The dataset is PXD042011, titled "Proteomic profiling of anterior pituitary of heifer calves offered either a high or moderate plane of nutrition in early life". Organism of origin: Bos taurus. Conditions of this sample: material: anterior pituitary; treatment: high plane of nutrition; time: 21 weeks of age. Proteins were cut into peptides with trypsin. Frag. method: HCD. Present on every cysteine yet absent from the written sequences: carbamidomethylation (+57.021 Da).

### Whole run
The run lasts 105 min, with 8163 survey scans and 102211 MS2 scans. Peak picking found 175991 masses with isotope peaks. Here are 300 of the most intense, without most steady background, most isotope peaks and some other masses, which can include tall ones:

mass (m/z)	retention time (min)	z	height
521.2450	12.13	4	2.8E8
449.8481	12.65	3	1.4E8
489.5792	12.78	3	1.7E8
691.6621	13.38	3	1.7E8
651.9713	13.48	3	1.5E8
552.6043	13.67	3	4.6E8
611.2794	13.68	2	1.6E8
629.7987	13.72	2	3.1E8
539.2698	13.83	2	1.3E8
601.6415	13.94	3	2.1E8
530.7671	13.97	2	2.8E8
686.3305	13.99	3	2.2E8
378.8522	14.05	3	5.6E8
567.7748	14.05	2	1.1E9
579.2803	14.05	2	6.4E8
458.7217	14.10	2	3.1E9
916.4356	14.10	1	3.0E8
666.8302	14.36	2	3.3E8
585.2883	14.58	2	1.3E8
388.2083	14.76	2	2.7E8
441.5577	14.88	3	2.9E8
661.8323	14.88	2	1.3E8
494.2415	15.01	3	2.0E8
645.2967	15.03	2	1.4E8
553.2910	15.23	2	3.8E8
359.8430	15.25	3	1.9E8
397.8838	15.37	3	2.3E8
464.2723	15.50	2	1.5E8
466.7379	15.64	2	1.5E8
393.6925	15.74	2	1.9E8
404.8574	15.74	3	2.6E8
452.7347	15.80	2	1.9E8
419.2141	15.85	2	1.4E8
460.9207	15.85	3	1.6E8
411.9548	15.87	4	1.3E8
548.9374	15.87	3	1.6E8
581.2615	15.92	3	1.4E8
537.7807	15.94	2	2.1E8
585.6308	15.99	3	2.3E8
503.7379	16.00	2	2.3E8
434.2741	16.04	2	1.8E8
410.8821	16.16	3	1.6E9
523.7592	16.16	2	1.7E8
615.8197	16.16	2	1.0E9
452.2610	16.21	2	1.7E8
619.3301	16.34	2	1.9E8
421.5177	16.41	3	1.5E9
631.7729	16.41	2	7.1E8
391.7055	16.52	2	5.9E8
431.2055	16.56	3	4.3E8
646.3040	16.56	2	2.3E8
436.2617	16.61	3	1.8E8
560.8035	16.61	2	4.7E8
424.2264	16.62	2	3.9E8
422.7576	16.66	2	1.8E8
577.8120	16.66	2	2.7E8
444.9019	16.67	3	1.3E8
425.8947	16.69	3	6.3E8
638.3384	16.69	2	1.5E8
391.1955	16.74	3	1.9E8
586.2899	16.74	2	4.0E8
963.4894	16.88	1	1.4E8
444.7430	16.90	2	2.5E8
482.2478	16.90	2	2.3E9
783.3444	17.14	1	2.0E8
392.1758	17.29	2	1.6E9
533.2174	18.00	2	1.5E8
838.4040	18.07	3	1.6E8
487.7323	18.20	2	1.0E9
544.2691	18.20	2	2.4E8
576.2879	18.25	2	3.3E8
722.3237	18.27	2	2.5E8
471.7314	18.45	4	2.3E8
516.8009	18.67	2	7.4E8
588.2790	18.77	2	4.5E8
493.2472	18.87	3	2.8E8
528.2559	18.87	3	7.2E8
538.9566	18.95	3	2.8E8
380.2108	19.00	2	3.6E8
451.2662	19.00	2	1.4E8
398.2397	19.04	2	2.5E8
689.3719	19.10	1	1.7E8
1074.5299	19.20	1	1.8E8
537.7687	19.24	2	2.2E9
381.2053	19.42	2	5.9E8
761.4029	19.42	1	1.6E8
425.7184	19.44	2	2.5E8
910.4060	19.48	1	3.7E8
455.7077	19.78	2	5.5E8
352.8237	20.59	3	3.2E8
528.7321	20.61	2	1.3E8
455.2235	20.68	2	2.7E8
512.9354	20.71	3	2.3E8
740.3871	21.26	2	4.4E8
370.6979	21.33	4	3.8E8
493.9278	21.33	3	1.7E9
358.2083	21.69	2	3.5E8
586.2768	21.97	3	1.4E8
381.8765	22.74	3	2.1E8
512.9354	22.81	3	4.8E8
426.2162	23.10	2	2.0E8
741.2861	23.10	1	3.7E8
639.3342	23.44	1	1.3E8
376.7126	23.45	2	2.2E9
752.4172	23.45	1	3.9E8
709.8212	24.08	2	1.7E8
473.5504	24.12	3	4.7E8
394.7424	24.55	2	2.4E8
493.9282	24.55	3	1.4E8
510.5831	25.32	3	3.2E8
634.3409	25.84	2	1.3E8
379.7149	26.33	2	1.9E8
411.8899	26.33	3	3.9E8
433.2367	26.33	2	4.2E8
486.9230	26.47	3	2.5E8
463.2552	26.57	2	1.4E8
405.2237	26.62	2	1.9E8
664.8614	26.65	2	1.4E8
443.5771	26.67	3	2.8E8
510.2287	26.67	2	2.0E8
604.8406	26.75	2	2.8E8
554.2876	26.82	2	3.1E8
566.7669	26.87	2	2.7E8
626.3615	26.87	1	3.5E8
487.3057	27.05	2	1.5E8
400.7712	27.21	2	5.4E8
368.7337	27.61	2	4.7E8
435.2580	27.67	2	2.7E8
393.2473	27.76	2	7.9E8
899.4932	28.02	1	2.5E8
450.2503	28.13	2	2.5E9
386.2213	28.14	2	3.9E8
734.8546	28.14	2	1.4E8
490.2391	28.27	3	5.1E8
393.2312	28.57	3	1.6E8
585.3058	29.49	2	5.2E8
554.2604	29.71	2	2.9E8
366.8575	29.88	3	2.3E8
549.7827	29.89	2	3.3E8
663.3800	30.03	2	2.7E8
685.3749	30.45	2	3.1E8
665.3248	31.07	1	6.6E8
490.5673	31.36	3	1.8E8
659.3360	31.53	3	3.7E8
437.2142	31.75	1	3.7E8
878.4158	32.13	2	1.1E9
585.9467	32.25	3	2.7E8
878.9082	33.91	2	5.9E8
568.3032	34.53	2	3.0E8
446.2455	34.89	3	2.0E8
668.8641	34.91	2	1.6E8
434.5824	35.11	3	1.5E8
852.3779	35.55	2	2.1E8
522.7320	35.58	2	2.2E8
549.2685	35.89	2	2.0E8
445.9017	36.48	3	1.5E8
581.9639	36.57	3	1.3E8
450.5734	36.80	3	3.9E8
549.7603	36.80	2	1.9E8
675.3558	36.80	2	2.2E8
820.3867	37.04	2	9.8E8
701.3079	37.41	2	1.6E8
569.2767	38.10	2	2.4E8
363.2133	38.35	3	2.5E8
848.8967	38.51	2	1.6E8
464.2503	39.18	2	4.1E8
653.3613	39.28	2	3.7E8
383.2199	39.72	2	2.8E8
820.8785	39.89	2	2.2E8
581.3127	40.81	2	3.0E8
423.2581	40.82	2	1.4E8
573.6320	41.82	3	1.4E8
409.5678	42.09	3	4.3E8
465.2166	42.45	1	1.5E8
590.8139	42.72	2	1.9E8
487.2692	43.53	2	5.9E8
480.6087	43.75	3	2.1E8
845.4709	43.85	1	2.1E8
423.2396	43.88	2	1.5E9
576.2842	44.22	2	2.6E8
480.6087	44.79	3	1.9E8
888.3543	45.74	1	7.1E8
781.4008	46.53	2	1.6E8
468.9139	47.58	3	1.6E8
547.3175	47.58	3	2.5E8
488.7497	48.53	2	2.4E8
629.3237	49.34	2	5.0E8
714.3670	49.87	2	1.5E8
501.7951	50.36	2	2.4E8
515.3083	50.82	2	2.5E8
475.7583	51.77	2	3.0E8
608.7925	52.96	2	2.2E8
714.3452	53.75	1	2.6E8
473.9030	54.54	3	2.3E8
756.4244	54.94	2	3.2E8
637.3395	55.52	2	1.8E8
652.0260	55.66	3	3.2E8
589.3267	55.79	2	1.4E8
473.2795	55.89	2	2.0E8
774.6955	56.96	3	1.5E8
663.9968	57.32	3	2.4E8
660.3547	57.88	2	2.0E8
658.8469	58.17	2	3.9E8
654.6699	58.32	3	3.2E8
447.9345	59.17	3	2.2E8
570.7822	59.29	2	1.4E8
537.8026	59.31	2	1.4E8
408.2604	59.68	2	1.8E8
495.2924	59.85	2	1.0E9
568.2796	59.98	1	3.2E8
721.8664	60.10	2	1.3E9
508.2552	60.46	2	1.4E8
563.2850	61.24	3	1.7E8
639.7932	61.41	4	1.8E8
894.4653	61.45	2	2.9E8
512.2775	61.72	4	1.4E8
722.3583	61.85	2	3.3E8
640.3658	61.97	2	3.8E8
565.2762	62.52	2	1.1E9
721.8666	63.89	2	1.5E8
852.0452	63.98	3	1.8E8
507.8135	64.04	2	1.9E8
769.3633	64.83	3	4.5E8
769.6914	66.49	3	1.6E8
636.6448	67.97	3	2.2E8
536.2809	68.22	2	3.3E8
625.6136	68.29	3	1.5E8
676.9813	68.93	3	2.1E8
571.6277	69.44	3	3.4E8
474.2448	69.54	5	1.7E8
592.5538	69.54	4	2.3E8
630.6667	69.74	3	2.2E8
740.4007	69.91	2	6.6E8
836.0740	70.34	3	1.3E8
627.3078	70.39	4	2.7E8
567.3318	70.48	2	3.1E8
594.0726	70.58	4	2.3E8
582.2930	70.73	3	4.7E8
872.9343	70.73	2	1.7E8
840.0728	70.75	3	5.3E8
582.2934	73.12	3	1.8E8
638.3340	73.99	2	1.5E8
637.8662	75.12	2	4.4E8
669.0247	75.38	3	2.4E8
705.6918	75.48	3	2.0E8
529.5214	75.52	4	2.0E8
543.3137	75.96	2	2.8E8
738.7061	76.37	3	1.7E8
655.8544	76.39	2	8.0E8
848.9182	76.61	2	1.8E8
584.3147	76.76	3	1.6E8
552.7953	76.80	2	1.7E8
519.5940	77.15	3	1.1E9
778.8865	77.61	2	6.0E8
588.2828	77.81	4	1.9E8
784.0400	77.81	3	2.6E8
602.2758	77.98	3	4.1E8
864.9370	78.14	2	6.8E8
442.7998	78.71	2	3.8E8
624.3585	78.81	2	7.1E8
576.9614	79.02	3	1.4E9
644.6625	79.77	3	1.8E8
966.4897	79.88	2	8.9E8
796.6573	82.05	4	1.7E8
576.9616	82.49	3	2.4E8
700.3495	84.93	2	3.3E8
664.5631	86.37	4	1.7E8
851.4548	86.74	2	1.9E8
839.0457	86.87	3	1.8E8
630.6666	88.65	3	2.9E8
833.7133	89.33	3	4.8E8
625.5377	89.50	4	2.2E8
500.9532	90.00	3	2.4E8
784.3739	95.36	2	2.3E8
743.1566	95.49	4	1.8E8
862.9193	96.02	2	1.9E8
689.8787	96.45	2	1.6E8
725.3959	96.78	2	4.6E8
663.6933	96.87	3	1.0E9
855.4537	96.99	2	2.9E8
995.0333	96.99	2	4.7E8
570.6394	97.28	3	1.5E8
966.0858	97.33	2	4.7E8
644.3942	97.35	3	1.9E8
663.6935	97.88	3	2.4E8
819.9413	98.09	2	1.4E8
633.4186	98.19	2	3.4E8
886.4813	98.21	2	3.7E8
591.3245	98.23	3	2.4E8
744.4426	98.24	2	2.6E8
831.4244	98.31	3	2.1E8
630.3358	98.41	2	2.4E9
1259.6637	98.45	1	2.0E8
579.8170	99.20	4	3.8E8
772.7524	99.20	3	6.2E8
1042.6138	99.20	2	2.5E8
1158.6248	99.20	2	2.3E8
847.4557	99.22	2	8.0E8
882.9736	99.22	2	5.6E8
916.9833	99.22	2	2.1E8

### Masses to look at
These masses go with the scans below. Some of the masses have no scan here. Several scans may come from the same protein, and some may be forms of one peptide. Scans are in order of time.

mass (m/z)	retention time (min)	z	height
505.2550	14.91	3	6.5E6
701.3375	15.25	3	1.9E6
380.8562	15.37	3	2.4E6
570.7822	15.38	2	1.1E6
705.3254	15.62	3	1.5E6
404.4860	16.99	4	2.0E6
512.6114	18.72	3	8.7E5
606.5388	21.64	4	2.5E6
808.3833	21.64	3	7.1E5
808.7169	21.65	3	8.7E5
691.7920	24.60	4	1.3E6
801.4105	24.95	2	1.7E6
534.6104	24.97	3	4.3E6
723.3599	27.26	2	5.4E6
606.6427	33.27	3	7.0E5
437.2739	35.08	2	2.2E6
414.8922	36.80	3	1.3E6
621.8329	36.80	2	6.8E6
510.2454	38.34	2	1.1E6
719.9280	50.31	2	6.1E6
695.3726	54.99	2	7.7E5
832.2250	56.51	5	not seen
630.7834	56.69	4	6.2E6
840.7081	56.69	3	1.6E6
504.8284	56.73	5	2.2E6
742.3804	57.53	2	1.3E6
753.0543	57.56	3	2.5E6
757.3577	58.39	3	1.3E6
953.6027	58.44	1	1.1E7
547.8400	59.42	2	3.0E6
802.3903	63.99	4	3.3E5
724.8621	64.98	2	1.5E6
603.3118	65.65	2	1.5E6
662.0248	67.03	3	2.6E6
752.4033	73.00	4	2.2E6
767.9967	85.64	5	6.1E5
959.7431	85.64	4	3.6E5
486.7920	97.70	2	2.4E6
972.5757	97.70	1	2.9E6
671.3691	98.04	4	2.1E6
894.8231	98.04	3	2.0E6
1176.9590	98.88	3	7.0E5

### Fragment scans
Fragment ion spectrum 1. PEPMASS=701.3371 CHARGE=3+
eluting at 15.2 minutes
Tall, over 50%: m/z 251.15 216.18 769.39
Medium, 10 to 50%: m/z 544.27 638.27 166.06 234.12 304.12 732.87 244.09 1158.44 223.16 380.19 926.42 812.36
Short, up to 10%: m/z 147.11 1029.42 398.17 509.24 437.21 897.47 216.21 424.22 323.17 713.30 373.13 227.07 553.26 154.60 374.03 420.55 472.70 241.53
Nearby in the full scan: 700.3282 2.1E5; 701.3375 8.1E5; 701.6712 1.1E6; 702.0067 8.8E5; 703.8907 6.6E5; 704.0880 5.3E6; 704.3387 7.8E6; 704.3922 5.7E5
Match: LHEEEPPQNMKPQPGNEK, 90%
Ions assigned: b2 = 251.15, y7 = 769.39, y5 = 544.27, b5 = 638.27, y13^2+ = 732.87, internal NE = 244.09, a2 = 223.16, b3 = 380.19, y16^2+ = 926.42, y1 = 147.11, internal PGNE = 398.17, b4 = 509.24, internal PPQN = 437.21, y8 = 897.47, internal PPQ = 323.17

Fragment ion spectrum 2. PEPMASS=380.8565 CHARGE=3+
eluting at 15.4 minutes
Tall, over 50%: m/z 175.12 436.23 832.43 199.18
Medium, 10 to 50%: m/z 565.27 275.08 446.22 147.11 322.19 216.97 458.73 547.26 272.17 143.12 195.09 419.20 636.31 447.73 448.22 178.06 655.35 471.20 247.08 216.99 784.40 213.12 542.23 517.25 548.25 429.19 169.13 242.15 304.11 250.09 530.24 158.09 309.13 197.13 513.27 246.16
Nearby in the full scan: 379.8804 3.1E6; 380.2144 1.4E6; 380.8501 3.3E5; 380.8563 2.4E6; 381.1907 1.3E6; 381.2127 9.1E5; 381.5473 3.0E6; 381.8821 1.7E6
Match: NGHPVAENFR, 99%
Ions assigned: y1 = 175.12, y3 = 436.23, y7 = 832.43, y4 = 565.27, y2 = 322.19, y4-H2O = 547.26, y3-NH3 = 419.20, y5 = 636.31, y4-NH3 = 548.25, y1-NH3 = 158.09, b3 = 309.13

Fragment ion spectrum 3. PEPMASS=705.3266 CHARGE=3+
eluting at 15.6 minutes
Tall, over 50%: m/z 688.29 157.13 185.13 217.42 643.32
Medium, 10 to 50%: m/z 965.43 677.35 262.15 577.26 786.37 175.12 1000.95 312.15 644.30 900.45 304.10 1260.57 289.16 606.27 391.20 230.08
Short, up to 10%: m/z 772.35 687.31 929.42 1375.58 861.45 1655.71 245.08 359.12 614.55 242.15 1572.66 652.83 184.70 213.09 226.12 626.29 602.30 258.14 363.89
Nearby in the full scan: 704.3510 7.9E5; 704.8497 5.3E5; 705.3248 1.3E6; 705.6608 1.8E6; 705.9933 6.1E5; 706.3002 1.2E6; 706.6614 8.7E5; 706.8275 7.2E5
Match: IAGGDEPVDASSDKEPQENR, 99%
Ions assigned: a2 = 157.13, b2 = 185.13, y5 = 643.32, y18^2+ = 965.43, y14^2+ = 786.37, y1 = 175.12, y19^2+ = 1000.95, internal PVD = 312.15, y7 = 900.45, y11 = 1260.57, y2 = 289.16, internal GGD = 230.08, y6 = 772.35, internal DE = 245.08, internal GGDE = 359.12, b3 = 242.15, internal PQ = 226.12, y5-NH3 = 626.29, internal KE = 258.14

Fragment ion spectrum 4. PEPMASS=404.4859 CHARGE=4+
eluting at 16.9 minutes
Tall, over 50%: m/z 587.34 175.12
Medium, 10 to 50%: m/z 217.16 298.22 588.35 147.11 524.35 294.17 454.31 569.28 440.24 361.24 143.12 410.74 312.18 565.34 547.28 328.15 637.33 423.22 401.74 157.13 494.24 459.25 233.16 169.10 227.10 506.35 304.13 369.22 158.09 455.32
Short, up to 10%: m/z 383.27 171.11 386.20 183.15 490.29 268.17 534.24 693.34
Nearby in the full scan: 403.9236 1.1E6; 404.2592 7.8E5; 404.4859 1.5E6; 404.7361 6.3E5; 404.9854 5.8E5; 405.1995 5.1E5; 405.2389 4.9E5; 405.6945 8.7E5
Match: RIIAHTQLLEQHR, 99%
Ions assigned: y1 = 175.12, b10^2+ = 588.35, b4 = 454.31, y4 = 569.28, y3 = 440.24, b7^2+ = 410.74, y2 = 312.18, y3-NH3 = 423.22, b7-H2O^2+ = 401.74, y1-NH3 = 158.09, b3 = 383.27
Another precursor seems to contribute: KKVPAVPETLK [z=3] - y1 = 147.11, y3 = 361.24, y4 = 490.29, b5 = 524.35, y5 = 587.34

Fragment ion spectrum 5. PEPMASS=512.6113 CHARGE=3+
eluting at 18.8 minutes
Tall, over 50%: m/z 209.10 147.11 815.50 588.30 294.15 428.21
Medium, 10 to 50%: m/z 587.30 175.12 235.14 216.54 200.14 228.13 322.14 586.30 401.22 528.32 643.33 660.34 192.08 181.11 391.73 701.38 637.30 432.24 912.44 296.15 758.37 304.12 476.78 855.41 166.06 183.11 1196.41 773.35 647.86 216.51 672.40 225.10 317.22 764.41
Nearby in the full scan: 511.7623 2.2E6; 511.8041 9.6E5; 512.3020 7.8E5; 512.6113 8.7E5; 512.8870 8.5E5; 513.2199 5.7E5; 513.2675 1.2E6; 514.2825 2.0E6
Match: GSPPTSSHIVQGQIK, 50%
Ions assigned: y1 = 147.11, y12^3+ = 432.24, y12^2+ = 647.86, y6 = 672.40
Another precursor seems to contribute: LGPDDPNVAK [z=2] - y3 = 317.22, y5 = 528.32, y7 = 758.37, y9 = 912.44

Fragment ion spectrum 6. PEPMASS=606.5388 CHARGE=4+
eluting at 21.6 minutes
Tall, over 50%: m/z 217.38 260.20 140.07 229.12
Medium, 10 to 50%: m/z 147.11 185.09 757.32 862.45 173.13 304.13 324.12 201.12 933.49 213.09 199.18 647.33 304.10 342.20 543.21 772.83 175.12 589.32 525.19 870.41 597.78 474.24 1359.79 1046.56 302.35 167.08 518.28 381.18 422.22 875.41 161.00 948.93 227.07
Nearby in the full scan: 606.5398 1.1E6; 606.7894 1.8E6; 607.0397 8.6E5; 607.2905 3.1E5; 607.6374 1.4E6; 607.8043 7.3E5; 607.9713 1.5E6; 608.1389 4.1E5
Match: QTEDSLANEHDHLASKEEELK, 90%
Ions assigned: y2 = 260.20, y1 = 147.11, y7 = 862.45, y8 = 933.49, b2-NH3 = 213.09, y5 = 647.33, b5-H2O = 543.21, b14-NH3^2+ = 772.83, y9 = 1046.56, y4 = 518.28, y15^2+ = 875.41

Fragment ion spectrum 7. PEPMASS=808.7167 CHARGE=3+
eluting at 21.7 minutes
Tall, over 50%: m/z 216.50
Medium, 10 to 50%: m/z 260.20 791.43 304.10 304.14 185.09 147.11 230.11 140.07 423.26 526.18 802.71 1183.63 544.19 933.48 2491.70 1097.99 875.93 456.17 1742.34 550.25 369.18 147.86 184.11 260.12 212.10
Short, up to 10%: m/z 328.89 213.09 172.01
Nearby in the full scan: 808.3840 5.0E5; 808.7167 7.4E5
Match: QTEDSLANEHDHLASKEEELK via the M+1 peak, 90%
Ions assigned: y2 = 260.20, y1 = 147.11, b2 = 230.11, precursor-NH3^3+ = 802.71, y10 = 1183.63, b5-NH3 = 544.19, y8 = 933.48, b4-H2O = 456.17, b2-H2O = 212.10, b2-NH3 = 213.09

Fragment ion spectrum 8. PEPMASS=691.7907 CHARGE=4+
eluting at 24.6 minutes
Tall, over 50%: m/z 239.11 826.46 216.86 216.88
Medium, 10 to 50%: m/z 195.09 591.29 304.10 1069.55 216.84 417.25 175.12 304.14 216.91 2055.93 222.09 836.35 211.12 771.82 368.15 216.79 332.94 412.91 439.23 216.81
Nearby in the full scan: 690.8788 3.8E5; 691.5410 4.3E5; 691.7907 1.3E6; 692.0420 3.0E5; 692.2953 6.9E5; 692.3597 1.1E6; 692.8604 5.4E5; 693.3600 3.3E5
Match: THETVHEEEEDMDSYQDRDLER via the M+1 peak, 90%
Ions assigned: b2 = 239.11, y9^2+ = 591.29, y3 = 417.25, y1 = 175.12, y13^2+ = 836.35, a2 = 211.12, y12^2+ = 771.82, b3 = 368.15

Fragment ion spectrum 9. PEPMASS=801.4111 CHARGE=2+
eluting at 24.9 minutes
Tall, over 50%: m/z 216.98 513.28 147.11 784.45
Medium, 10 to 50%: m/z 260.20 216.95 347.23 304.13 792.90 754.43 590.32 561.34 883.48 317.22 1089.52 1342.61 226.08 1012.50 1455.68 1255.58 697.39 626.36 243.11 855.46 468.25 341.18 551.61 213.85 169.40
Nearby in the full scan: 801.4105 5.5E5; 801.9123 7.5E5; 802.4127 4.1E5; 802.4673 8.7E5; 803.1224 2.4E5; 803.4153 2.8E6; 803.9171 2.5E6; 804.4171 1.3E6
Match: RLQDLQEENESLK, 99%
Ions assigned: b4 = 513.28, y1 = 147.11, y2 = 260.20, y3 = 347.23, precursor-NH3^2+ = 792.90, b6 = 754.43, y5 = 590.32, b7 = 883.48, y9 = 1089.52, b11 = 1342.61, b8 = 1012.50, b12 = 1455.68, b10 = 1255.58, b5 = 626.36

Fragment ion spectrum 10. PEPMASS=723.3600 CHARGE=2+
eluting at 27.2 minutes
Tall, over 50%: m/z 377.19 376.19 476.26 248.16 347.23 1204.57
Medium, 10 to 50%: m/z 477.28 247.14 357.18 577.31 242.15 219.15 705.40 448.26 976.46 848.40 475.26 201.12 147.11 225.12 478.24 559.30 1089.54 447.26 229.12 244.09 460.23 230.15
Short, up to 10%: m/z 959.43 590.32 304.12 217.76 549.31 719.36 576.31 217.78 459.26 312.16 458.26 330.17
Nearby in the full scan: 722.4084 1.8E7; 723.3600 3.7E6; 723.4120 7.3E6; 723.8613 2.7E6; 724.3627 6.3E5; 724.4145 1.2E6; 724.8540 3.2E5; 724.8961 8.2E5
Relative to scan 9, the neutral mass is about 156.10 Da lighter. The peaks in common include that scan's y1, y3, y5 and y9. Shifted by that mass: that scan's b4 to 357.18 (b3 here).
Match: LQDLQEENESLK, 99%
Ions assigned: y4 = 476.26, y3 = 347.23, y10 = 1204.57, b3 = 357.18, b2 = 242.15, y8 = 976.46, y7 = 848.40, y1 = 147.11, b2-NH3 = 225.12, y9 = 1089.54, y8-NH3 = 959.43, y5 = 590.32, y6 = 719.36, internal ESL-H2O = 312.16, y4-H2O = 458.26, internal ESL = 330.17

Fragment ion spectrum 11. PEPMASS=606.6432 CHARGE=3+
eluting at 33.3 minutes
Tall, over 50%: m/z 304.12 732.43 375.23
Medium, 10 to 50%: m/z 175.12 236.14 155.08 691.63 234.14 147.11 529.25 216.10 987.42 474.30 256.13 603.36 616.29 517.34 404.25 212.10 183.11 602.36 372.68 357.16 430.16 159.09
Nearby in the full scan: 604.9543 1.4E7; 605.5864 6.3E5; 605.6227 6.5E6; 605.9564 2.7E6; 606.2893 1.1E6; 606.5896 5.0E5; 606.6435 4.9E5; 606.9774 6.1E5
Match: GRWESQQDVSQIAVSK, 99%
Ions assigned: y7 = 732.43, y2 = 234.14, y1 = 147.11, b4 = 529.25, b8 = 987.42, b4-H2O^2+ = 256.13, b5 = 616.29, y5 = 517.34, y4 = 404.25, b6^2+ = 372.68, immonium W = 159.09

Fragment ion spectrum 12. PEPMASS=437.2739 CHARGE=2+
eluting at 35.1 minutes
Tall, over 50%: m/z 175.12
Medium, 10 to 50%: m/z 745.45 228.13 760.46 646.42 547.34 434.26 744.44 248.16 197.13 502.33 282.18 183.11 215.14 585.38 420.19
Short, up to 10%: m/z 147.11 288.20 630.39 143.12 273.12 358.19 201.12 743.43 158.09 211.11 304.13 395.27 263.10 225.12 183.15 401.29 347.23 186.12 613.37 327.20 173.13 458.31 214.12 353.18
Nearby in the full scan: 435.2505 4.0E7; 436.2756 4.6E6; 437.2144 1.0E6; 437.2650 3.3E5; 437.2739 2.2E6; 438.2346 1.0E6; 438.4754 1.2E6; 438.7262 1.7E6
Match: INVISVTK, 99%
Ions assigned: b2 = 228.13, y7 = 760.46, y6 = 646.42, y5 = 547.34, y4 = 434.26, y2 = 248.16, y1 = 147.11, y7-NH3 = 743.43, b2-NH3 = 211.11, y3 = 347.23, b3 = 327.20

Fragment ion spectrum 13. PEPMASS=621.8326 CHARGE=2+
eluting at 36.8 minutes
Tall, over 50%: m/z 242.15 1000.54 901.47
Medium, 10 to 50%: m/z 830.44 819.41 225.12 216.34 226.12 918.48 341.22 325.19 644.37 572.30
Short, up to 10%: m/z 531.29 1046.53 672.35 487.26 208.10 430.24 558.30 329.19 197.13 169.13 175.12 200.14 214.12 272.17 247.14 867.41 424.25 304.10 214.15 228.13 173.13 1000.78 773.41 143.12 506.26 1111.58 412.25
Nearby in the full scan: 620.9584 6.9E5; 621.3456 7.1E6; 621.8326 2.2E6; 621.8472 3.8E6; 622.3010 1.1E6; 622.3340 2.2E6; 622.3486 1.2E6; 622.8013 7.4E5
Match: VPQVFNAGGTPR, 99%
Ions assigned: y8 = 819.41, y9 = 918.48, b3 = 325.19, y11^2+ = 572.30, y10 = 1046.53, y5 = 487.26, y4 = 430.24, y6 = 558.30, b2 = 197.13, a2 = 169.13, y1 = 175.12, y2 = 272.17, b4 = 424.25
Another precursor seems to contribute: LQVAGEITTGPR [z=2] - b2 = 242.15, y3 = 329.19, b3 = 341.22, b4 = 412.25, y5 = 531.29, y6 = 644.37, y7 = 773.41, y8 = 830.44, y9 = 901.47, y10 = 1000.54

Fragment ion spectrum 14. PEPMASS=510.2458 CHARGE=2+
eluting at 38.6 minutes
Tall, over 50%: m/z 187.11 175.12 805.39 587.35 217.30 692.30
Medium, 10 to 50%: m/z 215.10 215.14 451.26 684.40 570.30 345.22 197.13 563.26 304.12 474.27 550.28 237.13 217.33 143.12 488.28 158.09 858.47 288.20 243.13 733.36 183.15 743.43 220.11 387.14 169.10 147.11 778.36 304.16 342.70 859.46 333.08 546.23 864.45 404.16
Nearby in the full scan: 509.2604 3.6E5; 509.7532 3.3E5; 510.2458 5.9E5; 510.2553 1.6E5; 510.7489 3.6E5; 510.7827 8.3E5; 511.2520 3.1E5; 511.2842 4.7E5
Match: DVLEQMER, 99%
Ions assigned: a2 = 187.11, y1 = 175.12, y6 = 805.39, y5 = 692.30, b2 = 215.10, y4 = 563.26, y1-NH3 = 158.09, y2 = 304.16, y4-NH3 = 546.23

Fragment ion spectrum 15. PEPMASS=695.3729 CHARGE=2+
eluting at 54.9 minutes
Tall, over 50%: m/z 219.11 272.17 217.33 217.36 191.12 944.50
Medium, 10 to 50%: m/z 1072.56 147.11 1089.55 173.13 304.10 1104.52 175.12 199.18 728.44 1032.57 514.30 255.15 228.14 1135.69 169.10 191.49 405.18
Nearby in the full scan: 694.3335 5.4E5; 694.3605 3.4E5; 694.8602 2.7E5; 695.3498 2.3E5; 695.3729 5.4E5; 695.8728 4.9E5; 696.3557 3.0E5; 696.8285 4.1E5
Match: AFVQDTTLIEPR, 99%
Ions assigned: b2 = 219.11, y2 = 272.17, a2 = 191.12, y8 = 944.50, y9 = 1072.56, y1 = 175.12, y6 = 728.44, y4 = 514.30, y2-NH3 = 255.15, internal VQ = 228.14

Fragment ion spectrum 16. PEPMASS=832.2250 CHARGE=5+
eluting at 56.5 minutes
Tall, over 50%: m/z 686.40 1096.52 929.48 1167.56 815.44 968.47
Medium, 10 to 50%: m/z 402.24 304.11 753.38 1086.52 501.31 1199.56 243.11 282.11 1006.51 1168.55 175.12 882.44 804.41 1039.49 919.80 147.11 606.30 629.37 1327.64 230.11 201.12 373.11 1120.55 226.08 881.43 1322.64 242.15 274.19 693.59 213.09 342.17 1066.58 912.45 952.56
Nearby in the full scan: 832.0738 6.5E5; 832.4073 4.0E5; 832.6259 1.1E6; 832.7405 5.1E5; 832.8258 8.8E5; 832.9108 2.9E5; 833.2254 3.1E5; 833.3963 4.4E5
Match: VVLNSRPGKN(+0.98)GHPVAENFRVEEVNLPDCVNEGQVQVR, 50%; or VVLN(+0.98)SRPGKNGHPVAENFRVEEVNLPDCVNEGQVQVR, 20%; or VVLNSRPGKNGHPVAENFRVEEVN(+0.98)LPDCVNEGQVQVR, 5%; or VVLNSRPGKNGHPVAEN(+0.98)FRVEEVNLPDCVNEGQVQVR, 5%
Localization is not certain.
Ions assigned (first sequence): y6 = 686.40, y8 = 929.48, y7 = 815.44, y3 = 402.24, y4 = 501.31, y1 = 175.12, b25^3+ = 919.80, y5 = 629.37, internal PDC = 373.11, y19^2+ = 1120.55, y2 = 274.19, b10 = 1066.58, y8-NH3 = 912.45

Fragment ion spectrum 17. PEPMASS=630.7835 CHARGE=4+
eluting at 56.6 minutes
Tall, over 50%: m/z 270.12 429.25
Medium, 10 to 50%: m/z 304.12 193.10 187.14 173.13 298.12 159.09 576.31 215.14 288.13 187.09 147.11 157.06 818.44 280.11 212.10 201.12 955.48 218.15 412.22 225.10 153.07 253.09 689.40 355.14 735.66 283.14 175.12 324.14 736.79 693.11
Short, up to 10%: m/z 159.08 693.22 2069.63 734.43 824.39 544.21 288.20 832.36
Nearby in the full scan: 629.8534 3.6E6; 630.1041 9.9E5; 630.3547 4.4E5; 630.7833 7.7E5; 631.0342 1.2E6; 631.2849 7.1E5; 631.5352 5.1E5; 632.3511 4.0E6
Match: EWGYADHNGPDHWHELFPNAK, 90%
Ions assigned: y4 = 429.25, b2-H2O = 298.12, immonium W = 159.09, y5 = 576.31, a2 = 288.13, y1 = 147.11, y7 = 818.44, y2-NH3 = 201.12, y8 = 955.48, y2 = 218.15, y4-NH3 = 412.22, y6 = 689.40, b3-H2O = 355.14, y19^3+ = 735.66, internal PNA = 283.14

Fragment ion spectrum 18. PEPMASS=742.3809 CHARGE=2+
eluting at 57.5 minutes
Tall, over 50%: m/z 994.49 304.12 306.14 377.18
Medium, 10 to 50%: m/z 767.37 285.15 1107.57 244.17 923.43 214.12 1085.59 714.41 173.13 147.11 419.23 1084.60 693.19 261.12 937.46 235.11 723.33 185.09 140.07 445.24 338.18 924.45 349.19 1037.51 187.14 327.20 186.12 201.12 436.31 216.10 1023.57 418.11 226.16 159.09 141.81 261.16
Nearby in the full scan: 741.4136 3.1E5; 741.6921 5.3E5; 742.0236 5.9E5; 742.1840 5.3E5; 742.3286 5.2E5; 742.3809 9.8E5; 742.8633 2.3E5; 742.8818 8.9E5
Match: AAYALGGLGSGFASNK, 99%
Ions assigned: y11 = 994.49, b3 = 306.14, b4 = 377.18, y8 = 767.37, internal GGLG = 285.15, y12 = 1107.57, y1 = 147.11, y4 = 419.23, a4 = 349.19, y2 = 261.16

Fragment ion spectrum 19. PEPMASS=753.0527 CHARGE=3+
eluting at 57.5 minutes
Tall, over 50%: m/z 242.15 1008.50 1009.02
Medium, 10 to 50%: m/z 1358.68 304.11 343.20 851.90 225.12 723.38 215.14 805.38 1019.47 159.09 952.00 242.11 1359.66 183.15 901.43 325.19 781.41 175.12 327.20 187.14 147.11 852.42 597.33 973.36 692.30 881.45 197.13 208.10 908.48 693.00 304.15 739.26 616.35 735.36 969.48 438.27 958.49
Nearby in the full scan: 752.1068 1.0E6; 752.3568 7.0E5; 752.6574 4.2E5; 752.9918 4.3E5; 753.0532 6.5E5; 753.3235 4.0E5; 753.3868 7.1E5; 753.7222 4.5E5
Relative to scan 14, this peptide measures about 1237.66 Da heavier. The peaks in common include that scan's y1, y5 and y6.
Match: LQTLVSEQPNKDVLEQMER, 99%
Ions assigned: b2 = 242.15, y17^2+ = 1008.50, y11 = 1358.68, b3 = 343.20, y14^2+ = 851.90, b2-NH3 = 225.12, internal TL = 215.14, y6 = 805.38, y8 = 1019.47, y15^2+ = 901.43, b3-H2O = 325.19, y1 = 175.12, internal TL-CO = 187.14, y5 = 692.30, internal TL-H2O = 197.13, y12-NH3^2+ = 735.36, b4-H2O = 438.27

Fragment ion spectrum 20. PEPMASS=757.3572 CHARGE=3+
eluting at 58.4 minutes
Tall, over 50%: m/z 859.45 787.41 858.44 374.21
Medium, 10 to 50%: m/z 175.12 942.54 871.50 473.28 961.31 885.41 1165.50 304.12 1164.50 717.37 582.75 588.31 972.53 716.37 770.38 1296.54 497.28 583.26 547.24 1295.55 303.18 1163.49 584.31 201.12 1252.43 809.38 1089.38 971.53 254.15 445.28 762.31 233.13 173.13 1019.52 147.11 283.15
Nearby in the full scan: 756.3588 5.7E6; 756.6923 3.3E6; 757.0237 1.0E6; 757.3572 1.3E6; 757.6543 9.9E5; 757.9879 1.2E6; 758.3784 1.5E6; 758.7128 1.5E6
Match: VTAVDWHFEEAVDGESPPQR via the M+1 peak, 90%
Ions assigned: y1 = 175.12, y8 = 885.41, y7 = 770.38, y4 = 497.28, y2 = 303.18, y5 = 584.31, b2 = 201.12, b7 = 809.38, b3-H2O = 254.15, a2 = 173.13

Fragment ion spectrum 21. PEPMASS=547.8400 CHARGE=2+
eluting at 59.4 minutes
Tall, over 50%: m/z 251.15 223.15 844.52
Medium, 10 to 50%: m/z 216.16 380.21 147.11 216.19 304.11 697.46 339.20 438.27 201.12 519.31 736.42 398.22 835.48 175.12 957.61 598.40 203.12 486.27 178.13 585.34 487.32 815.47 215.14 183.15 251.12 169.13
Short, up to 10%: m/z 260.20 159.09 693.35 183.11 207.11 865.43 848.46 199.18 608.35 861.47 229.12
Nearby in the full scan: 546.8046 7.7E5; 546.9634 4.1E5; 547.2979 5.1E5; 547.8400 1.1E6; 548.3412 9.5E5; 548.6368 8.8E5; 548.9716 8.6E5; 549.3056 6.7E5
Match: HLFPIQVIK, 99%
Ions assigned: b2 = 251.15, a2 = 223.15, y7 = 844.52, b3-H2O = 380.21, y1 = 147.11, y6 = 697.46, internal PIQ = 339.20, internal PIQV = 438.27, b6 = 736.42, b3 = 398.22, b7 = 835.48, y8 = 957.61, internal FPIQ = 486.27, y4 = 487.32, y2 = 260.20, b5 = 608.35

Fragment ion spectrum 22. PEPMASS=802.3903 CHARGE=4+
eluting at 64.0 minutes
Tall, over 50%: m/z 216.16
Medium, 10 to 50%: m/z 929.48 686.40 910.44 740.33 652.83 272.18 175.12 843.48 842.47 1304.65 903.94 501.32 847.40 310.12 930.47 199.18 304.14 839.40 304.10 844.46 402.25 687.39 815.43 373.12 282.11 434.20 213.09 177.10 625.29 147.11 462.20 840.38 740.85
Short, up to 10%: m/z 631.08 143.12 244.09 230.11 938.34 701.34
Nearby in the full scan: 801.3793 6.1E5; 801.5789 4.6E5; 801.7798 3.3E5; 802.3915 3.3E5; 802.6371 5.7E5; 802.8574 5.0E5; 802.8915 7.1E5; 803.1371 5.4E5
Match: N(+0.98)GHPVAENFRVEEVNLPDCVNEGQVQVR, 85%
Ions assigned: y8 = 929.48, y6 = 686.40, y1 = 175.12, b16^2+ = 903.94, y4 = 501.32, b15^2+ = 847.40, b3 = 310.12, y3 = 402.25, y7 = 815.43, internal PDC = 373.12, b13^2+ = 740.85

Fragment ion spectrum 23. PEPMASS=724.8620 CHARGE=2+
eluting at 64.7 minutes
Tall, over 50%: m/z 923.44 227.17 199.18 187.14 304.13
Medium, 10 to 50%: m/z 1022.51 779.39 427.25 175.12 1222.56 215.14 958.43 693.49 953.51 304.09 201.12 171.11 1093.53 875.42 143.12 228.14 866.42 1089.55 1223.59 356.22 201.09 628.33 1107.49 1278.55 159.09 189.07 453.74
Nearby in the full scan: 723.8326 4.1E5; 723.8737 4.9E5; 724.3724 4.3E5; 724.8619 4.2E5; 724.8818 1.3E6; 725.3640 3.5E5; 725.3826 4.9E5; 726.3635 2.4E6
Match: ILEM(+15.99)DKEENRR, 90%
Ions assigned: b2 = 227.17, a2 = 199.18, y1 = 175.12, y9 = 1222.56, b7 = 875.42, b3 = 356.22
Another precursor seems to contribute: LLEAVGSPACYLR [z=2] - b4 = 427.25, y6 = 779.39, y7 = 866.42, y8 = 923.44, y9 = 1022.51

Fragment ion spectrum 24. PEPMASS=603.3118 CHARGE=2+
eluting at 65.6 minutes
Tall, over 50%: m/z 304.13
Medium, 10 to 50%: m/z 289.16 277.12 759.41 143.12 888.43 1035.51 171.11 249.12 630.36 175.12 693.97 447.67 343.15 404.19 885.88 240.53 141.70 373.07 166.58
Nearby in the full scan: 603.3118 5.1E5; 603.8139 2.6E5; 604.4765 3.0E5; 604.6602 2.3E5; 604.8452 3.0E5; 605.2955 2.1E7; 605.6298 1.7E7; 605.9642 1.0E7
Match: VAFEELLDNR, 99%
Ions assigned: y2 = 289.16, internal FE = 277.12, a2 = 143.12, y7 = 888.43, y8 = 1035.51, b2 = 171.11, internal FE-CO = 249.12, y5 = 630.36, y1 = 175.12, y3 = 404.19

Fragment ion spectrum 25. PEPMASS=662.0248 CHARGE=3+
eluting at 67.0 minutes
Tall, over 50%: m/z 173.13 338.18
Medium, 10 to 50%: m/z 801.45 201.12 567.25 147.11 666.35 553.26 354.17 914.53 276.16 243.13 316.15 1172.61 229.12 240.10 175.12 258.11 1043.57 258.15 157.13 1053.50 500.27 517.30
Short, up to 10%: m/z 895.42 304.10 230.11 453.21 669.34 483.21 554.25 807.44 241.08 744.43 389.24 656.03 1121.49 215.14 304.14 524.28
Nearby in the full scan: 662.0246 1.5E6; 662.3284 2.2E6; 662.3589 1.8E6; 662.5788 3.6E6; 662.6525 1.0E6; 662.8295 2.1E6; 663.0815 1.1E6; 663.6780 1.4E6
Match: QEIEALKEEIGNIQLEK, 99%
Ions assigned: y7 = 801.45, y1 = 147.11, b6-H2O = 666.35, b5-H2O = 553.26, b3-NH3 = 354.17, y8 = 914.53, y2 = 276.16, internal EI = 243.13, y10 = 1172.61, b2-H2O = 240.10, b2 = 258.11, y9 = 1043.57, y2-H2O = 258.15, b9-NH3 = 1053.50, y4-NH3 = 500.27, y4 = 517.30, a2 = 230.11, b4-NH3 = 483.21, b5-NH3 = 554.25, y14^2+ = 807.44, b2-NH3 = 241.08, y6 = 744.43, y3 = 389.24, precursor-H2O^3+ = 656.03, internal EI-CO = 215.14

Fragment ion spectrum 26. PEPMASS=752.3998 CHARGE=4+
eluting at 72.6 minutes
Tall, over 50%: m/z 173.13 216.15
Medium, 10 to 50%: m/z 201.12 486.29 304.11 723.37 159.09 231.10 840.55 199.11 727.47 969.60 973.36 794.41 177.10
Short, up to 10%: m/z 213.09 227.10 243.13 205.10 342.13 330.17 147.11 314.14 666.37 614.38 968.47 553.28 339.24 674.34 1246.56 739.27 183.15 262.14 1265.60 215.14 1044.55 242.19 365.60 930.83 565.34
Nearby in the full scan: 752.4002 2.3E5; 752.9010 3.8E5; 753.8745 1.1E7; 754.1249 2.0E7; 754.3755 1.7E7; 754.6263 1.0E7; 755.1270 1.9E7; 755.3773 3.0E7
Match: SLETETPEPLKPTEEENLEILKPLEK, 90%
Ions assigned: a2 = 173.13, b2 = 201.12, y4 = 486.29, internal ET = 231.10, y7 = 840.55, internal TP = 199.11, y6 = 727.47, y8 = 969.60, internal ET-H2O = 213.09, internal LE = 243.13, b3 = 330.17, y1 = 147.11, y5 = 614.38, internal PLK = 339.24, internal LE-CO = 215.14, internal LK = 242.19

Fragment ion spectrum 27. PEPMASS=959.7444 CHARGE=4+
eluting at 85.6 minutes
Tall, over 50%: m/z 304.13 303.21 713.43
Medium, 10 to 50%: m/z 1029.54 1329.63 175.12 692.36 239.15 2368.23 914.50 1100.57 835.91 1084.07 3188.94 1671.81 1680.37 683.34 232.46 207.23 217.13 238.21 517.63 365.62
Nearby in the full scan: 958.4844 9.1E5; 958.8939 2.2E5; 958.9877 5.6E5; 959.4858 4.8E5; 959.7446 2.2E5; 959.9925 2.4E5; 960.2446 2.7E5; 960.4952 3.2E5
Match: QKTENVLVDEPLIHATTYIPLMDNADSNPVVDKR, 90%
Ions assigned: y2 = 303.21, y6 = 713.43, y9 = 1029.54, y12 = 1329.63, y1 = 175.12, b2-H2O = 239.15, y8 = 914.50, y10 = 1100.57, y15^2+ = 835.91, y18^3+ = 683.34

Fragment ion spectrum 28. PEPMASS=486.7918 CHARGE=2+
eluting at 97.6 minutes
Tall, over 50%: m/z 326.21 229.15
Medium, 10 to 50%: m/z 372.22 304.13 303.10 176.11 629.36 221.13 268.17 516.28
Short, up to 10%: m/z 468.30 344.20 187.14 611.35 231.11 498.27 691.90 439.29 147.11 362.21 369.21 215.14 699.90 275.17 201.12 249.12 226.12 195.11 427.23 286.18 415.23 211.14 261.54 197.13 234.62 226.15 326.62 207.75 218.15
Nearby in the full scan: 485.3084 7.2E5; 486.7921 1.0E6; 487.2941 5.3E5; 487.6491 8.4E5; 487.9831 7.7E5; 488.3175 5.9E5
Match: FTIATLPPL, 99%
Ions assigned: y3 = 326.21, y2 = 229.15, b6-H2O = 629.36, a2 = 221.13, b5-H2O = 516.28, b3-H2O = 344.20, internal TI-CO = 187.14, b2-H2O = 231.11, y4 = 439.29, b3 = 362.21, internal TI = 215.14, b2 = 249.12, internal PP = 195.11, b4-H2O = 415.23, y2-H2O = 211.14, internal TI-H2O = 197.13

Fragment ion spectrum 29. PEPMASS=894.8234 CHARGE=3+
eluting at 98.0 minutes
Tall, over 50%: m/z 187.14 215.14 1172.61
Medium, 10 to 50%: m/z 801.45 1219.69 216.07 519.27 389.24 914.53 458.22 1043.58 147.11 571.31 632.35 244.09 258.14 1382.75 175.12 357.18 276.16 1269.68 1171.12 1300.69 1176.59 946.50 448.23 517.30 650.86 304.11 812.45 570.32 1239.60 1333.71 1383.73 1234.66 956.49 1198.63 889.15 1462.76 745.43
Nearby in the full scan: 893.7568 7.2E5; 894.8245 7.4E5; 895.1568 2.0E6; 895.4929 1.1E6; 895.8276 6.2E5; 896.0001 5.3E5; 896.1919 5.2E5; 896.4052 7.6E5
Relative to scan 25, the neutral mass is about 698.40 Da heavier. Shared peaks include scan 25's y1, y2, y3, y4, y7, y8, y9 and y10. Moved by the same mass: scan 25's b2 to 956.49 (b8 here).
Match: TIQDLKQEIEALKEEIGNIQLEK, 99%
Ions assigned: a2 = 187.14, b2 = 215.14, y10 = 1172.61, y7 = 801.45, y3 = 389.24, y8 = 914.53, b4 = 458.22, y9 = 1043.58, y1 = 147.11, b5 = 571.31, internal QD = 244.09, y2-H2O = 258.14, b12 = 1382.75, internal IQD = 357.18, y2 = 276.16, b11 = 1269.68, y4 = 517.30, y11^2+ = 650.86, y21^2+ = 1234.66, b8 = 956.49, b10 = 1198.63, precursor-NH3^3+ = 889.15

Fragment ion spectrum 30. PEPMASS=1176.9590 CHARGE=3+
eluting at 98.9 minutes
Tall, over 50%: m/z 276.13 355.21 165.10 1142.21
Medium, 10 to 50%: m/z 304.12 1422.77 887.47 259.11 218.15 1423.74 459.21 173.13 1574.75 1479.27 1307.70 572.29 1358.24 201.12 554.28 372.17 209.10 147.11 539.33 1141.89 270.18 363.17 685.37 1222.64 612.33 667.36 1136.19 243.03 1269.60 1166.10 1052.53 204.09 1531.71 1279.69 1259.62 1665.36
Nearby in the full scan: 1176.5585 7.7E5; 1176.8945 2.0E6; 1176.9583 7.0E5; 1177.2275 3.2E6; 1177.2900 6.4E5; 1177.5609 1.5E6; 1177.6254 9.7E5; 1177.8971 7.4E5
Match: TVEELLETGLIQVATKEEELNAIRTENSSLAK, 90%
Ions assigned: y26^2+ = 1422.77, y2 = 218.15, b4 = 459.21, a2 = 173.13, y27^2+ = 1479.27, y24^2+ = 1307.70, b5 = 572.29, y25^2+ = 1358.24, b2 = 201.12, b5-H2O = 554.28, internal EEL = 372.17, y1 = 147.11, b6 = 685.37, y22^2+ = 1222.64, b6-H2O = 667.36, y21^2+ = 1166.10, y19^2+ = 1052.53

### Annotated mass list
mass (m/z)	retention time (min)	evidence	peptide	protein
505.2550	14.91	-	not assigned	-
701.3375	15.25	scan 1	LHEEEPPQNMKPQPGNEK	EIF2A
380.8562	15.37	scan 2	NGHPVAENFR	PTGR2
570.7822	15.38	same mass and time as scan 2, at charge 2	NGHPVAENFR	PTGR2
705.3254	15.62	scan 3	IAGGDEPVDASSDKEPQENR	KIF13B
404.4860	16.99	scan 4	RIIAHTQLLEQHR	CAD
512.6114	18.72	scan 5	GSPPTSSHIVQGQIK (uncertain)	WDR7, if the peptide is right
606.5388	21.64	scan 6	QTEDSLANEHDHLASKEEELK	KTN1
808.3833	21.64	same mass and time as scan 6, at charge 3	QTEDSLANEHDHLASKEEELK	KTN1
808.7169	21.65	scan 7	QTEDSLANEHDHLASKEEELK via the M+1 peak	KTN1
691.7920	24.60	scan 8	THETVHEEEEDMDSYQDRDLER via the M+1 peak	KIF13B
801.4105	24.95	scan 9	RLQDLQEENESLK	KTN1
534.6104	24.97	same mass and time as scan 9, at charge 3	RLQDLQEENESLK	KTN1
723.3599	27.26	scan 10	LQDLQEENESLK	KTN1
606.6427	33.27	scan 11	GRWESQQDVSQIAVSK	KIF13B
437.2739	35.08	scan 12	INVISVTK	EIF2A
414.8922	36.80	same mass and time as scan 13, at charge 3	VPQVFNAGGTPR	CAD
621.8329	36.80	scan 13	VPQVFNAGGTPR	CAD
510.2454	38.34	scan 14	DVLEQMER	KTN1
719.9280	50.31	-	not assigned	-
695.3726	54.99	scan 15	AFVQDTTLIEPR	CMTR1
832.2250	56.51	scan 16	VVLNSRPGKN(+0.98)GHPVAENFRVEEVNLPDCVNEGQVQVR (site uncertain)	PTGR2
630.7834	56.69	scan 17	EWGYADHNGPDHWHELFPNAK	CA3
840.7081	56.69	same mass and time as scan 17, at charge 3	EWGYADHNGPDHWHELFPNAK	CA3
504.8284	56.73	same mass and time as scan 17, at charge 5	EWGYADHNGPDHWHELFPNAK	CA3
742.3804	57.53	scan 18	AAYALGGLGSGFASNK	CAD
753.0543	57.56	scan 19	LQTLVSEQPNKDVLEQMER	KTN1
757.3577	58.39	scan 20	VTAVDWHFEEAVDGESPPQR via the M+1 peak	CAD
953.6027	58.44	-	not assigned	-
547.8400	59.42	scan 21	HLFPIQVIK	WDR7
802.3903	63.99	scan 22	N(+0.98)GHPVAENFRVEEVNLPDCVNEGQVQVR	PTGR2
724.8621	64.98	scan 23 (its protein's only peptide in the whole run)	ILEM(+15.99)DKEENRR	ALKBH5 (rests on one peptide)
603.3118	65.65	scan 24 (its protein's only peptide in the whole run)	VAFEELLDNR	SEZ6L2 (rests on one peptide)
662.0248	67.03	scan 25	QEIEALKEEIGNIQLEK	KTN1
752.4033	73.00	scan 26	SLETETPEPLKPTEEENLEILKPLEK	NES
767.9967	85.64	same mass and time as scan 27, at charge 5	QKTENVLVDEPLIHATTYIPLMDNADSNPVVDKR	KTN1
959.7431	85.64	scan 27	QKTENVLVDEPLIHATTYIPLMDNADSNPVVDKR	KTN1
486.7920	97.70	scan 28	FTIATLPPL	PSMB6
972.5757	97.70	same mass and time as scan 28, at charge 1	FTIATLPPL	PSMB6
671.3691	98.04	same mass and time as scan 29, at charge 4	TIQDLKQEIEALKEEIGNIQLEK	KTN1
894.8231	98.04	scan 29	TIQDLKQEIEALKEEIGNIQLEK	KTN1
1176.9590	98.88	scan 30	TVEELLETGLIQVATKEEELNAIRTENSSLAK	KTN1

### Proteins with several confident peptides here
- Scans 1 and 12: 2 peptides of Eukaryotic translation initiation factor 2A (EIF2A, A0AAA9SB04). These scans cover residues 59-66 and 461-478 of its 613 residues.
- Scans 2, 16 and 22: 3 peptides of Prostaglandin reductase 2 (PTGR2, Q32L99). These scans cover residues 6-42 of its 351 residues.
- Scans 3, 8 and 11: 3 peptides of Kinesin family member 13B (KIF13B, A0A3Q1NM85). These scans cover residues 985-1004, 1206-1227 and 1543-1558 of its 2018 residues.
- Scans 4, 13, 18 and 20: 4 peptides of Multifunctional protein CAD (CAD, A0AAA9SJJ8). These scans cover residues 172-183, 562-577, 848-860 and 1365-1384 of its 2248 residues.
- Scans 6, 7, 9, 10, 14, 19, 25, 27, 29 and 30: 9 peptides of Kinectin 1 (KTN1, A0AAA9SFW6). These scans cover residues 216-249, 618-638, 717-735, 746-777, 830-852 and 896-908 of its 1357 residues.